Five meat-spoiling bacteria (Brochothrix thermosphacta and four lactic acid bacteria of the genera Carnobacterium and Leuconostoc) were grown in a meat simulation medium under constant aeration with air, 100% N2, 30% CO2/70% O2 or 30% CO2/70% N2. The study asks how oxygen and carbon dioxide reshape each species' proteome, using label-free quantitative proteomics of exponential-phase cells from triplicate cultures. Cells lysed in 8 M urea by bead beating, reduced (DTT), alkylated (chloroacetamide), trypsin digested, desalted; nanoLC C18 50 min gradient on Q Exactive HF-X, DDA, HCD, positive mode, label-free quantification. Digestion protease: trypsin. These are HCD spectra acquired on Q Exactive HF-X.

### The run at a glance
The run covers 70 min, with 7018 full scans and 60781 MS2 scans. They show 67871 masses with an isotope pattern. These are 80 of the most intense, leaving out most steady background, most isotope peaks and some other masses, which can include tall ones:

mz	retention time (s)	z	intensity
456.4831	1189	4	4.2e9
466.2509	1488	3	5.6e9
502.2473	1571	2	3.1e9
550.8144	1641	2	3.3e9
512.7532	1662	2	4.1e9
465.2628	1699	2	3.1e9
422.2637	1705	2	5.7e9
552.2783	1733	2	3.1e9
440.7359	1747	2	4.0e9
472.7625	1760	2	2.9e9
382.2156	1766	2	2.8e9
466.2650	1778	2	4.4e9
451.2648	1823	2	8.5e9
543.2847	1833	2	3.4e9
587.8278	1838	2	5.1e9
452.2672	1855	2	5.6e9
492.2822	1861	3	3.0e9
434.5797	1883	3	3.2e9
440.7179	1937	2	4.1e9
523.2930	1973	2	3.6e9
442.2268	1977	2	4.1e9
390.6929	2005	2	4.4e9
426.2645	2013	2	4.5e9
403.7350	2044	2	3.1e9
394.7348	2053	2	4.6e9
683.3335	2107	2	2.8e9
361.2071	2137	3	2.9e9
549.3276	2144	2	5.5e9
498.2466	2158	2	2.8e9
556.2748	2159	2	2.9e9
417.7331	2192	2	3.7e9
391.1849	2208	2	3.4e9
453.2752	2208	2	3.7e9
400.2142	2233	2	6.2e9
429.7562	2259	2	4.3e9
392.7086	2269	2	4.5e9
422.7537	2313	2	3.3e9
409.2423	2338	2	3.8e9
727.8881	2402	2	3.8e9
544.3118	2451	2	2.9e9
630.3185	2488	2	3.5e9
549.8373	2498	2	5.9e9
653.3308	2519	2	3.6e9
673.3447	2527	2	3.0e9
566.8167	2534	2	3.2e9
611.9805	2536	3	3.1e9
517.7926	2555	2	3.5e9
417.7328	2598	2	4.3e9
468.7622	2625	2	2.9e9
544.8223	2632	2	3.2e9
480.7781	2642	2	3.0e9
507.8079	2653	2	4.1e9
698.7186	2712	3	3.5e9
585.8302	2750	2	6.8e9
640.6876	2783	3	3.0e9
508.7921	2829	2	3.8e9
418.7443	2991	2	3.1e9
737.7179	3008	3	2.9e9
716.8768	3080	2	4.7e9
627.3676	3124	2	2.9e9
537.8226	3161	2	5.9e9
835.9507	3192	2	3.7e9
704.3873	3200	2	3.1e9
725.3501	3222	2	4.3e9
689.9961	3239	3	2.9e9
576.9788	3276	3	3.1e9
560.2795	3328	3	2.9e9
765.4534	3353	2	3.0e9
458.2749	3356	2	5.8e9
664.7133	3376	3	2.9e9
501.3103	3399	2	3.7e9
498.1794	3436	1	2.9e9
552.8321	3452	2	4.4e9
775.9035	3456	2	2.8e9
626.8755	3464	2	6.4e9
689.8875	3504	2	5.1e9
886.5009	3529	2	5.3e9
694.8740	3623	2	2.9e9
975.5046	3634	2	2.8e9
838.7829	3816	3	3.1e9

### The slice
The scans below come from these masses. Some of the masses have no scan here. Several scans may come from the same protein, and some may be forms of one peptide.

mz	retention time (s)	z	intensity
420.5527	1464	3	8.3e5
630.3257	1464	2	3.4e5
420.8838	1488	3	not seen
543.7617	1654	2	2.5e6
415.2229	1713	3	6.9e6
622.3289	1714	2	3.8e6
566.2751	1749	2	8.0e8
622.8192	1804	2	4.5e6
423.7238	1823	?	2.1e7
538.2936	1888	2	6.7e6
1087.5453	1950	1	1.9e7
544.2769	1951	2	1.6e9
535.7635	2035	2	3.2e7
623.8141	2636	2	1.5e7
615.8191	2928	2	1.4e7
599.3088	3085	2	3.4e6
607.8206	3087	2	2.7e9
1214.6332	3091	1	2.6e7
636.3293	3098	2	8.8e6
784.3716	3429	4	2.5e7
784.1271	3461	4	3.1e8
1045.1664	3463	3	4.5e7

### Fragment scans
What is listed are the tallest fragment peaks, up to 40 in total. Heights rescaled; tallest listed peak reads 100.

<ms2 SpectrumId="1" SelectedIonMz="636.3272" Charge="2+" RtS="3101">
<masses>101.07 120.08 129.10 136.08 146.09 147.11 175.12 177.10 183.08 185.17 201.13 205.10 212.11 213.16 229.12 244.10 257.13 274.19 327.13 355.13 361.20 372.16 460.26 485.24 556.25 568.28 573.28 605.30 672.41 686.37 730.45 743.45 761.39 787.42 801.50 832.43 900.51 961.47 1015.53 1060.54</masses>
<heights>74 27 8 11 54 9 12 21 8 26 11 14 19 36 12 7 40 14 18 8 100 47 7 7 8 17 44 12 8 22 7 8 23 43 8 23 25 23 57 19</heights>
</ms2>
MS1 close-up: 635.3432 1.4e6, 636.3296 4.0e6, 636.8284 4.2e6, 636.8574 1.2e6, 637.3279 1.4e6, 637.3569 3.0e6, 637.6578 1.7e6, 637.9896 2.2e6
Possible sequences:
1) [Carbamidomethyl]-AQDLTLPDWR: 0.70
Explained peaks: 361.20 [y2] | 101.07 [a1] | 1015.53 [y8] | 372.16 [b3] | 787.42 [y6] | 257.13 [b2] | 900.51 [y7] | 686.37 [y5] | 568.28 [b5-18] | 175.12 [y1] | 229.12 [internal DL] | 201.13 [internal DL-28] | 556.25 [y4-17] | 355.13 [b3-17] | 244.10 [internal QD] | 485.24 [b4]

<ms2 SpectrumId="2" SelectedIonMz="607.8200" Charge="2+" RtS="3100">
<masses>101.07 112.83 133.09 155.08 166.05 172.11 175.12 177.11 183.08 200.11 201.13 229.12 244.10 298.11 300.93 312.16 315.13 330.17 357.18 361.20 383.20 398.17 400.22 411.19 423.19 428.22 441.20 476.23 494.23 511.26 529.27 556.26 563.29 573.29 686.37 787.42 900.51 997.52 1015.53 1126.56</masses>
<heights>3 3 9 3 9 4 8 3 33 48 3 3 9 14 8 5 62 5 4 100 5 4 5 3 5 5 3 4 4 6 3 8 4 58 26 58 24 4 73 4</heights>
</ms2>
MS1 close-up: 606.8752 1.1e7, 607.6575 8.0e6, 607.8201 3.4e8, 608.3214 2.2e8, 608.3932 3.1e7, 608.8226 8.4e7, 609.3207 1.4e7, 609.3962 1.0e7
Possible sequences:
1) AQDLTLPDWR: 0.99
Explained peaks: 361.20 [y2] | 1015.53 [y8] | 315.13 [b3] | 787.42 [y6] | 573.29 [y4] | 200.11 [b2] | 183.08 [b2-17] | 686.37 [y5] | 900.51 [y7] | 298.11 [b3-17] | 244.10 [internal QD] | 556.26 [y4-17] | 175.12 [y1] | 511.26 [b5-18] | 330.17 [internal DLT] | 312.16 [internal DLT-18] | 428.22 [b4] | 400.22 [a4] | 563.29 [y9-18^2+] | 997.52 [y8-18] | 172.11 [a2] | 1126.56 [y9-17] | 357.18 [internal QDL] | 229.12 [internal DL] | 529.27 [b5] | 411.19 [b4-17] | 201.13 [internal DL-28] | 101.07 [imm Q]

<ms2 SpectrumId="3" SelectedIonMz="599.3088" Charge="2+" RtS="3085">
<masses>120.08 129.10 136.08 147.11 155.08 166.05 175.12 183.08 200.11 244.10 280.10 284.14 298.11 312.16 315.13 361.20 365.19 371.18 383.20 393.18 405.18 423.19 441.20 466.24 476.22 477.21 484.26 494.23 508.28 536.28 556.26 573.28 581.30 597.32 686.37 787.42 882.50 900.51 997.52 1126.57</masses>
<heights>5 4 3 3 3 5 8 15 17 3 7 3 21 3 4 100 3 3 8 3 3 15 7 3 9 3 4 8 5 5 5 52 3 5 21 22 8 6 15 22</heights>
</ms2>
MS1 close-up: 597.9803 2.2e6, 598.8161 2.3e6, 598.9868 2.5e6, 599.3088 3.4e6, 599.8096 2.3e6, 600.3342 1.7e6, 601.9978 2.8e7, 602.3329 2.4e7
Against scan 2, this peptide measures about 17.02 Da lighter. The peaks in common include scan 2's y1, y2, y4, y5, y6 and y7. Moved by the same mass: scan 2's b2 to 183.08, b3 to 298.11.
Possible sequences:
1) AQ[Ammonia-loss]DLTLPDWR: 0.70
Explained peaks: 361.20 [y2] | 573.28 [y4] | 787.42 [y6] | 1126.57 [y9] | 686.37 [y5] | 298.11 [b3] | 997.52 [y8-18] | 183.08 [b2] | 494.23 [b5-18] | 175.12 [y1] | 882.50 [y7-18] | 441.20 [internal Q[Ammonia-loss]DLT] | 280.10 [b3-18] | 900.51 [y7] | 166.05 [b2-17] | 556.26 [y4-17] | 393.18 [b4-18] | 155.08 [a2]

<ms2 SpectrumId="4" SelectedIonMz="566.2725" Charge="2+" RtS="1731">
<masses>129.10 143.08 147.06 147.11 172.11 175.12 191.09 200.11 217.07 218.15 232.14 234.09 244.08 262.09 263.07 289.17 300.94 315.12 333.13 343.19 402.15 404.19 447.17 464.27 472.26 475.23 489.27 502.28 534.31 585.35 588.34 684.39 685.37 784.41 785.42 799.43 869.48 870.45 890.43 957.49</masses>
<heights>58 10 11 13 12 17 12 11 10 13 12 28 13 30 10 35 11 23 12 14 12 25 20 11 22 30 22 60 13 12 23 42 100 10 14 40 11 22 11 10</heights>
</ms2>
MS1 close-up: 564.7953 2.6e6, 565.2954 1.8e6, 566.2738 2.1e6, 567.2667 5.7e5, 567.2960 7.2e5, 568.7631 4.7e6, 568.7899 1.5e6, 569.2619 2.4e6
Possible sequences:
1) M[Oxidation]S[Formyl]ANPIANGGR: 0.35
2) [Formyl]-M[Oxidation]SANPIANGGR: 0.05
Same sequence; the site is what is uncertain.
Explained peaks (first sequence): 684.39 [y7] | 289.17 [y3] | 175.12 [y1] | 232.14 [y2] | 869.48 [y9] | 263.07 [b2]

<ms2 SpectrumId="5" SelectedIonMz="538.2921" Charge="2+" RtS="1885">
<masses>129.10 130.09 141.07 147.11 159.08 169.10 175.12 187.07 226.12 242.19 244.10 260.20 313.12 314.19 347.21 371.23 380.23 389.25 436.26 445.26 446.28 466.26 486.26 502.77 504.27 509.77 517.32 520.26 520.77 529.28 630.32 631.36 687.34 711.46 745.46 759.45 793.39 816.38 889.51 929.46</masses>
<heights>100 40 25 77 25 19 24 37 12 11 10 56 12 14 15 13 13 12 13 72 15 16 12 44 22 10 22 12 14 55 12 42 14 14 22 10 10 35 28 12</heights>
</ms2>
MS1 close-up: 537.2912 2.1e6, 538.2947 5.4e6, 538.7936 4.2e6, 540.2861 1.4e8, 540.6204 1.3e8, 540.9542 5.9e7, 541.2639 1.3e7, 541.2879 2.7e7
Possible sequences:
1) ADGSLKDELK: 0.99
Explained peaks: 129.10 [y1-18] | 147.11 [y1] | 445.26 [y8^2+] | 260.20 [y2] | 529.28 [prec-18^2+] | 502.77 [y9^2+] | 130.09 [y1-17] | 187.07 [b2] | 816.38 [b8] | 889.51 [y8] | 159.08 [a2] | 504.27 [y4] | 745.46 [y6] | 687.34 [b7] | 436.26 [y8-18^2+] | 371.23 [y3-18] | 486.26 [y4-18] | 313.12 [b4-18] | 389.25 [y3] | 929.46 [b9] | 242.19 [y2-18] | 244.10 [b3]

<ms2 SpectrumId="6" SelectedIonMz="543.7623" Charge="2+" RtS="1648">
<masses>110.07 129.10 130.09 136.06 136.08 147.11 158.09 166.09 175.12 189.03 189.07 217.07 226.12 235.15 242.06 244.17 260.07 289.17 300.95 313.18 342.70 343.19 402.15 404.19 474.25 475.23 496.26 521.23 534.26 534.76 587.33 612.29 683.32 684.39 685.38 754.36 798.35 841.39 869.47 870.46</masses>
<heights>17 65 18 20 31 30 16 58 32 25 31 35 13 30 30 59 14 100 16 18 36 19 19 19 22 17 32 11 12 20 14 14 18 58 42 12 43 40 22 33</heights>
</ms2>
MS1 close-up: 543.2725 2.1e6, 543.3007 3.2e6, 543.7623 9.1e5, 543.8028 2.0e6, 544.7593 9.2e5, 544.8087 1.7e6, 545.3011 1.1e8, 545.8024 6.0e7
Possible sequences:
1) M[Oxidation]SAN[Ammonia-loss]PIANGGR: 0.45
Explained peaks: 289.17 [y3] | 684.39 [y7] | 798.35 [b8] | 342.70 [y7^2+] | 217.07 [b2-18] | 175.12 [y1] | 474.25 [y5] | 534.76 [prec-18^2+] | 158.09 [y1-17] | 587.33 [y6]

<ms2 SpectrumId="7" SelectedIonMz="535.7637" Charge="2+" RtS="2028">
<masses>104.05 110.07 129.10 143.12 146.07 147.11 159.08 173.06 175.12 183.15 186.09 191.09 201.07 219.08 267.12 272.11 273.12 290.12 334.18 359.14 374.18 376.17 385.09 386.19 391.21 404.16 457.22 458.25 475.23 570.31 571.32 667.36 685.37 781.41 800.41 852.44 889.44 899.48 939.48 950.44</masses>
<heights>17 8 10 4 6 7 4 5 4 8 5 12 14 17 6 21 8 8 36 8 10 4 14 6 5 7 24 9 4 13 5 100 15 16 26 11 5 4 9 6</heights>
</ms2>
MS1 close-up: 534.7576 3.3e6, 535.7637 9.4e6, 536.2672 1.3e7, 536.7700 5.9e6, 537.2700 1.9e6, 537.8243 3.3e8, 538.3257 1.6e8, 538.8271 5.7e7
Possible sequences:
1) MSANPIAN[Ammonia-loss]GGR: 0.70
Explained peaks: 667.36 [y7] | 334.18 [y7^2+] | 457.22 [y5] | 272.11 [b3-18] | 104.05 [imm M] | 219.08 [b2] | 781.41 [y8] | 201.07 [b2-18] | 570.31 [y6] | 191.09 [a2] | 852.44 [y9] | 939.48 [y10] | 273.12 [internal SAN] | 290.12 [b3] | 404.16 [b4] | 386.19 [y4] | 186.09 [internal AN] | 391.21 [y8^2+] | 376.17 [a4] | 159.08 [internal SA] | 175.12 [y1]

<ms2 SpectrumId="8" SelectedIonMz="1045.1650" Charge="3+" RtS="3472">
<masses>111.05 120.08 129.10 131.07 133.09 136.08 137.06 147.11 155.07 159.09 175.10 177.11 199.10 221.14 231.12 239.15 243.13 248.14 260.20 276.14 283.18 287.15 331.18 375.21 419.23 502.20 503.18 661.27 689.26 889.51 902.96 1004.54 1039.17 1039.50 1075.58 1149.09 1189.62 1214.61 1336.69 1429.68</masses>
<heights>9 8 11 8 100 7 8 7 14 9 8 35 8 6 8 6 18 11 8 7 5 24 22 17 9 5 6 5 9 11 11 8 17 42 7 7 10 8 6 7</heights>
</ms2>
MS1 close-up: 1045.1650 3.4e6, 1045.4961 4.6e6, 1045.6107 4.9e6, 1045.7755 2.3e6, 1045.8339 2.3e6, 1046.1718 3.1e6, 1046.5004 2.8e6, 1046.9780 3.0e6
Against scan 5, this peptide measures about 2057.90 Da heavier. Shared peaks include scan 5's y1, y2 and y8.
Possible sequences:
1) QFEDWMNSYKPEELFNADGSLKDELK: 0.90
Explained peaks: 1039.50 [prec-17^3+] | 1039.17 [prec-18^3+] | 375.21 [internal LFN] | 248.14 [a2] | 129.10 [y1-18] | 889.51 [y8] | 902.96 [y16^2+] | 1189.62 [y11] | 159.09 [imm W] | 689.26 [b5-17] | 1004.54 [y9] | 1214.61 [y21^2+] | 120.08 [imm F] | 260.20 [y2] | 136.08 [imm Y] | 1429.68 [y24^2+] | 1149.09 [y20^2+] | 1075.58 [y10] | 276.14 [b2] | 147.11 [y1] | 503.18 [b4-17] | 1336.69 [y12] | 502.20 [b4-18]

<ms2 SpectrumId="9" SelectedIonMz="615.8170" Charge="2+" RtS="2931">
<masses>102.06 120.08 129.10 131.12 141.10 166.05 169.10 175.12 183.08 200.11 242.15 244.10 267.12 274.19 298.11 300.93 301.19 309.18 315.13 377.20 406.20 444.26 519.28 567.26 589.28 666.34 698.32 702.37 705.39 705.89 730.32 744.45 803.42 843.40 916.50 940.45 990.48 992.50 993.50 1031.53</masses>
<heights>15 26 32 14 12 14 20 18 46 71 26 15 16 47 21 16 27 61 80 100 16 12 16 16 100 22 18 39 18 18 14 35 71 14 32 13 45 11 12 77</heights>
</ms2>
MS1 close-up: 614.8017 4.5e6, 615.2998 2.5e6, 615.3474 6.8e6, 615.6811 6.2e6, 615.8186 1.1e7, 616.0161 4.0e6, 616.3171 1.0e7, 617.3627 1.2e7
Compared with scan 2, this peptide measures about 15.99 Da heavier. The peaks in common include that scan's b2, b3 and y1. Shifted by that mass: scan 2's y2 to 377.20, y4 to 589.28, y5 to 702.37, y6 to 803.42, y7 to 916.50.
Possible sequences:
1) AQDLTLPDW[Oxidation]R: 0.90
Explained peaks: 377.20 [y2] | 589.28 [y4] | 315.13 [b3] | 1031.53 [y8] | 200.11 [b2] | 803.42 [y6] | 183.08 [b2-17] | 702.37 [y5] | 916.50 [y7] | 298.11 [b3-17] | 175.12 [y1] | 244.10 [internal QD]

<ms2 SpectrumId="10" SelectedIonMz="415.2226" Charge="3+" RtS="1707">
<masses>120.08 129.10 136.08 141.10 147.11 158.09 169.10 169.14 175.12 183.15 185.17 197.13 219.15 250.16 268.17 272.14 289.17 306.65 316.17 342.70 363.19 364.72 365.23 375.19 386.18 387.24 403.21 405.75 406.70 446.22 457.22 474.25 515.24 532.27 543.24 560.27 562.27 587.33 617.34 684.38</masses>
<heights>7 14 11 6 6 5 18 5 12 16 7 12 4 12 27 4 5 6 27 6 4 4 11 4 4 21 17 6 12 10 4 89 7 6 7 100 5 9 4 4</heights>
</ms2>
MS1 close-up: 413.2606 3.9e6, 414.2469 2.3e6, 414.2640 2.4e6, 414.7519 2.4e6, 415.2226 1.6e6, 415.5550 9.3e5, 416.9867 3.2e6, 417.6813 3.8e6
Possible sequences:
1) RMSANPIANGGR: 0.99
Explained peaks: 560.27 [b5] | 474.25 [y5] | 403.21 [y4] | 175.12 [y1] | 446.22 [b4] | 587.33 [y6] | 543.24 [b5-17] | 532.27 [a5] | 342.70 [y7^2+] | 289.17 [y3] | 158.09 [y1-17] | 272.14 [y3-17] | 386.18 [y4-17] | 684.38 [y7] | 375.19 [b3] | 457.22 [y5-17]

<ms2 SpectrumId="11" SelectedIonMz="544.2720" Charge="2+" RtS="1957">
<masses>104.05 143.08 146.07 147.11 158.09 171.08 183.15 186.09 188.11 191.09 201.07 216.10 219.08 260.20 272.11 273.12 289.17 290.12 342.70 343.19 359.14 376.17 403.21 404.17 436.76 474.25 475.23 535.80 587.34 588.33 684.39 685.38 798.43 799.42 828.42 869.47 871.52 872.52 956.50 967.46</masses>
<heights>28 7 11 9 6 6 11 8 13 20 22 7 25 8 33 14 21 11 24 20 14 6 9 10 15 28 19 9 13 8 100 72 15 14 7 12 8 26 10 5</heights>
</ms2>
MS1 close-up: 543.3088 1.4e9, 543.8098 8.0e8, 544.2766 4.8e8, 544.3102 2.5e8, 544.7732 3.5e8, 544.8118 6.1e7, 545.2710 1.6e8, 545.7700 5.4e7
Against scan 10, the neutral mass is about 156.12 Da lighter. Shared peaks include scan 10's y3, y4, y5, y6, y7 and y7^2+.
Possible sequences:
1) MSANPIANGGR: 0.90
Explained peaks: 684.39 [y7] | 272.11 [b3-18] | 104.05 [imm M] | 474.25 [y5] | 219.08 [b2] | 342.70 [y7^2+] | 201.07 [b2-18] | 289.17 [y3] | 191.09 [a2] | 798.43 [y8] | 273.12 [internal SAN] | 587.34 [y6] | 869.47 [y9] | 290.12 [b3] | 404.17 [b4] | 956.50 [y10] | 403.21 [y4] | 186.09 [internal AN] | 158.09 [y1-17] | 376.17 [a4]

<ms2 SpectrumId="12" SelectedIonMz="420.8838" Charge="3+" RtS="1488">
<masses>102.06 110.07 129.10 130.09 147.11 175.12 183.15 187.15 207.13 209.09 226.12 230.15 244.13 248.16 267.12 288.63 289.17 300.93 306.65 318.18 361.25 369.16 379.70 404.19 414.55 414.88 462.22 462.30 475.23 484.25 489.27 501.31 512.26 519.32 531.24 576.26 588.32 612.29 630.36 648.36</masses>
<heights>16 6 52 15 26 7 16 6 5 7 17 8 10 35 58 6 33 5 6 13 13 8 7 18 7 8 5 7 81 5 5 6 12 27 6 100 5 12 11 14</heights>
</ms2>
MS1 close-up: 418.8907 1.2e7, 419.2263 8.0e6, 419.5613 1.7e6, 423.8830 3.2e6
Possible sequences:
1) RM[Oxidation]SANPIAN[Deamidated]GGR: 0.90
Explained peaks: 576.26 [b5] | 475.23 [y5] | 289.17 [y3] | 404.19 [y4] | 512.26 [b5-64] | 414.88 [prec-18^3+] | 175.12 [y1] | 288.63 [b5^2+] | 462.22 [b4] | 588.32 [y6]

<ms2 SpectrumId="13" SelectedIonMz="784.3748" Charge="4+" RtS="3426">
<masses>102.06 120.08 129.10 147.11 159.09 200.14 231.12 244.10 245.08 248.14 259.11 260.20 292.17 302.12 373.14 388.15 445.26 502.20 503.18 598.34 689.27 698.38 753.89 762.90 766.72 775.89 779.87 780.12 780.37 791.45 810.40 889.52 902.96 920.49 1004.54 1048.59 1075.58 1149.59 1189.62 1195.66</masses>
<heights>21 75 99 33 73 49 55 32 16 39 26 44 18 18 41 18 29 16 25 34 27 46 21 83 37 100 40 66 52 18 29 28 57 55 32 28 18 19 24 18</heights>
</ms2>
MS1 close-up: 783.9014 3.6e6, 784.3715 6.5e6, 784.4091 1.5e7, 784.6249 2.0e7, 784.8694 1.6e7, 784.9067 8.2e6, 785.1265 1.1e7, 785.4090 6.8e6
Against scan 8, the neutral mass is about 1.00 Da heavier. The peaks in common include that scan's y1, y2, y8, y9, y10, y11 and y16^2+.
Possible sequences:
1) QFEDWMN[Deamidated]SYKPEELFNADGSLKDELK: 0.60
2) QFEDWMNSYKPEELFNADGSLKDELK selected as M+1: 0.25
Deamidation and a 13C precursor both add about 1 Da.
Explained peaks (first sequence): 129.10 [y1-18] | 120.08 [imm F] | 159.09 [imm W] | 780.12 [prec-17^4+] | 902.96 [y16^2+] | 780.37 [prec-17^4+ 13C] | 260.20 [y2] | 779.87 [prec-18^4+] | 248.14 [a2] | 766.72 [y20^3+] | 147.11 [y1] | 244.10 [internal ADG] | 1004.54 [y9] | 445.26 [y8^2+] | 810.40 [y21^3+] | 889.52 [y8] | 689.27 [b5-17] | 259.11 [b2-17] | 503.18 [b4-17] | 1189.62 [y11] | 102.06 [imm E] | 1075.58 [y10] | 292.17 [internal YK] | 388.15 [b3-17] | 302.12 [internal DW] | 502.20 [b4-18] | 245.08 [internal ED]

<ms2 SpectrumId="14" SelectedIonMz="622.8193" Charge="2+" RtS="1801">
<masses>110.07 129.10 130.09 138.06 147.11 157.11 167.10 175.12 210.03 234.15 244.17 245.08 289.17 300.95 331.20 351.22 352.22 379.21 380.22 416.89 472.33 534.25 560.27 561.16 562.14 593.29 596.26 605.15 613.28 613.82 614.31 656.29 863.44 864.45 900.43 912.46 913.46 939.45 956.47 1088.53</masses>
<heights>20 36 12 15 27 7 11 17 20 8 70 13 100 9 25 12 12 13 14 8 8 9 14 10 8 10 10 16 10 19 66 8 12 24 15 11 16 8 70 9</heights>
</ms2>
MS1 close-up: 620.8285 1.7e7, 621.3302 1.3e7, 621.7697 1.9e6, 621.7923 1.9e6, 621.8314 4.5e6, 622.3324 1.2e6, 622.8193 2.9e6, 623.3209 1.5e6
Relative to scan 10, this peptide measures about 0.98 Da heavier. Shared peaks include that scan's b5, y1 and y3.
Possible sequences:
1) RMSANPIAN[Deamidated]GGR: 0.75
Explained peaks: 289.17 [y3] | 956.47 [b9] | 614.31 [prec-17^2+] | 613.82 [prec-18^2+] | 175.12 [y1] | 560.27 [b5] | 1088.53 [y11] | 939.45 [b9-17] | 157.11 [y1-18]

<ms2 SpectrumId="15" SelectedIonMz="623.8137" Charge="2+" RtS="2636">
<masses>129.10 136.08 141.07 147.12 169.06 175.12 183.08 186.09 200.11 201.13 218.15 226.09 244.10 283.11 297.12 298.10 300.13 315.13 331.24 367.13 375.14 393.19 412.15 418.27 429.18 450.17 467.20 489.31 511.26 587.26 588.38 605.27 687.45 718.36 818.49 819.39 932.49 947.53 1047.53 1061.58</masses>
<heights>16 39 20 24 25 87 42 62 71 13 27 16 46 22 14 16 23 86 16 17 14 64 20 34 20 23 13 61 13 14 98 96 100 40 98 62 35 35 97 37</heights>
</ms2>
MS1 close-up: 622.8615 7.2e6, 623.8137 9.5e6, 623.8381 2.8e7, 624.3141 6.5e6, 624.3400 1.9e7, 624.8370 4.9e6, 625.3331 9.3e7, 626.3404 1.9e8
Compared with scan 2, this peptide measures about 31.99 Da heavier. Shared peaks include scan 2's b2, b3 and y1. Moved by the same mass: that scan's y2 to 393.19, y4 to 605.27, y5 to 718.36, y7 to 932.49, y8 to 1047.53.
Possible sequences:
1) AQDLTLPDW[Dioxidation]R: 0.90
Explained peaks: 1047.53 [y8] | 605.27 [y4] | 175.12 [y1] | 315.13 [b3] | 200.11 [b2] | 393.19 [y2] | 244.10 [internal QD] | 183.08 [b2-17] | 718.36 [y5] | 932.49 [y7] | 298.10 [b3-17] | 297.12 [b3-18] | 587.26 [y4-18] | 511.26 [b5-18]

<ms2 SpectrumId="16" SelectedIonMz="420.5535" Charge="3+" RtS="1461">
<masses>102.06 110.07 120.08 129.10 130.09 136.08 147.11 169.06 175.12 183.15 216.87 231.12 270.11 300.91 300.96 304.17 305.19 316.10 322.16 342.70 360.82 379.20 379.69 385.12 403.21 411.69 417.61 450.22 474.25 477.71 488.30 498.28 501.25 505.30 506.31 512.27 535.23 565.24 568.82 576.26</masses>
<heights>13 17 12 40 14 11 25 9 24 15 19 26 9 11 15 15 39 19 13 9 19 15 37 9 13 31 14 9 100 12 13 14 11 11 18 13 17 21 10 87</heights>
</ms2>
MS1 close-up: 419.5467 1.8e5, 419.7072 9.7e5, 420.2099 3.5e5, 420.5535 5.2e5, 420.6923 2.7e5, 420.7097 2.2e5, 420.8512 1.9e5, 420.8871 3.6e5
Against scan 12, this peptide measures about 0.99 Da lighter. Shared peaks include scan 12's b5 and y1. Shifted by that mass: that scan's y4 to 403.21, y5 to 474.25.
Possible sequences:
1) RM[Oxidation]SANPIANGGR: 0.90
Explained peaks: 474.25 [y5] | 576.26 [b5] | 175.12 [y1] | 512.27 [b5-64] | 403.21 [y4] | 342.70 [y7^2+]

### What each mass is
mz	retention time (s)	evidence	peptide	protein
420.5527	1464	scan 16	RM[Oxidation]SANPIANGGR	Phosphoketolase family protein (A0AB35G1H8)
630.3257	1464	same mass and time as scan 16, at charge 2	RM[Oxidation]SANPIANGGR	Phosphoketolase family protein (A0AB35G1H8)
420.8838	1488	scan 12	RM[Oxidation]SANPIAN[Deamidated]GGR	Phosphoketolase family protein (A0AB35G1H8)
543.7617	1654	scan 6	M[Oxidation]SAN[Ammonia-loss]PIANGGR (only a guess)	Phosphoketolase family protein (A0AB35G1H8), if the peptide is right
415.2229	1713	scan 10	RMSANPIANGGR	Phosphoketolase family protein (A0AB35G1H8)
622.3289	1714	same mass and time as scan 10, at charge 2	RMSANPIANGGR	Phosphoketolase family protein (A0AB35G1H8)
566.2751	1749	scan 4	M[Oxidation]S[Formyl]ANPIANGGR (only a guess)	Phosphoketolase family protein (A0AB35G1H8), if the peptide is right
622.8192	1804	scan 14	RMSANPIAN[Deamidated]GGR (uncertain)	Phosphoketolase family protein (A0AB35G1H8), if the peptide is right
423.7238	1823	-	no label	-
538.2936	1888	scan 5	ADGSLKDELK	Phosphoketolase family protein (A0AB35G1H8)
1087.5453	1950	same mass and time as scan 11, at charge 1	MSANPIANGGR	Phosphoketolase family protein (A0AB35G1H8)
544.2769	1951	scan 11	MSANPIANGGR	Phosphoketolase family protein (A0AB35G1H8)
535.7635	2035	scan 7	MSANPIAN[Ammonia-loss]GGR (uncertain)	Phosphoketolase family protein (A0AB35G1H8), if the peptide is right
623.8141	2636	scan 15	AQDLTLPDW[Dioxidation]R	Phosphoketolase family protein (A0AB35G1H8)
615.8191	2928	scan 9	AQDLTLPDW[Oxidation]R	Phosphoketolase family protein (A0AB35G1H8)
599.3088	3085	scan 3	AQ[Ammonia-loss]DLTLPDWR (uncertain)	Phosphoketolase family protein (A0AB35G1H8), if the peptide is right
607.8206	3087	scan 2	AQDLTLPDWR	Phosphoketolase family protein (A0AB35G1H8)
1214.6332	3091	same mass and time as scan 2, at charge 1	AQDLTLPDWR	Phosphoketolase family protein (A0AB35G1H8)
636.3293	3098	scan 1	[Carbamidomethyl]-AQDLTLPDWR (uncertain)	Phosphoketolase family protein (A0AB35G1H8), if the peptide is right
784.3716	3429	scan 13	QFEDWMN[Deamidated]SYKPEELFNADGSLKDELK (uncertain)	Phosphoketolase family protein (A0AB35G1H8)
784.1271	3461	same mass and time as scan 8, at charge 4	QFEDWMNSYKPEELFNADGSLKDELK	Phosphoketolase family protein (A0AB35G1H8)
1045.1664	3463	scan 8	QFEDWMNSYKPEELFNADGSLKDELK	Phosphoketolase family protein (A0AB35G1H8)

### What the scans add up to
- Scans 2, 5, 8, 9, 10, 11, 12, 13, 15 and 16: 5 peptides of Phosphoketolase family protein (KII88_08430, A0AB35G1H8). These scans cover residues 331-356, 365-376 and 382-391 of its 817 residues. Scans 1, 3, 4, 6, 7 and 14 may belong here too.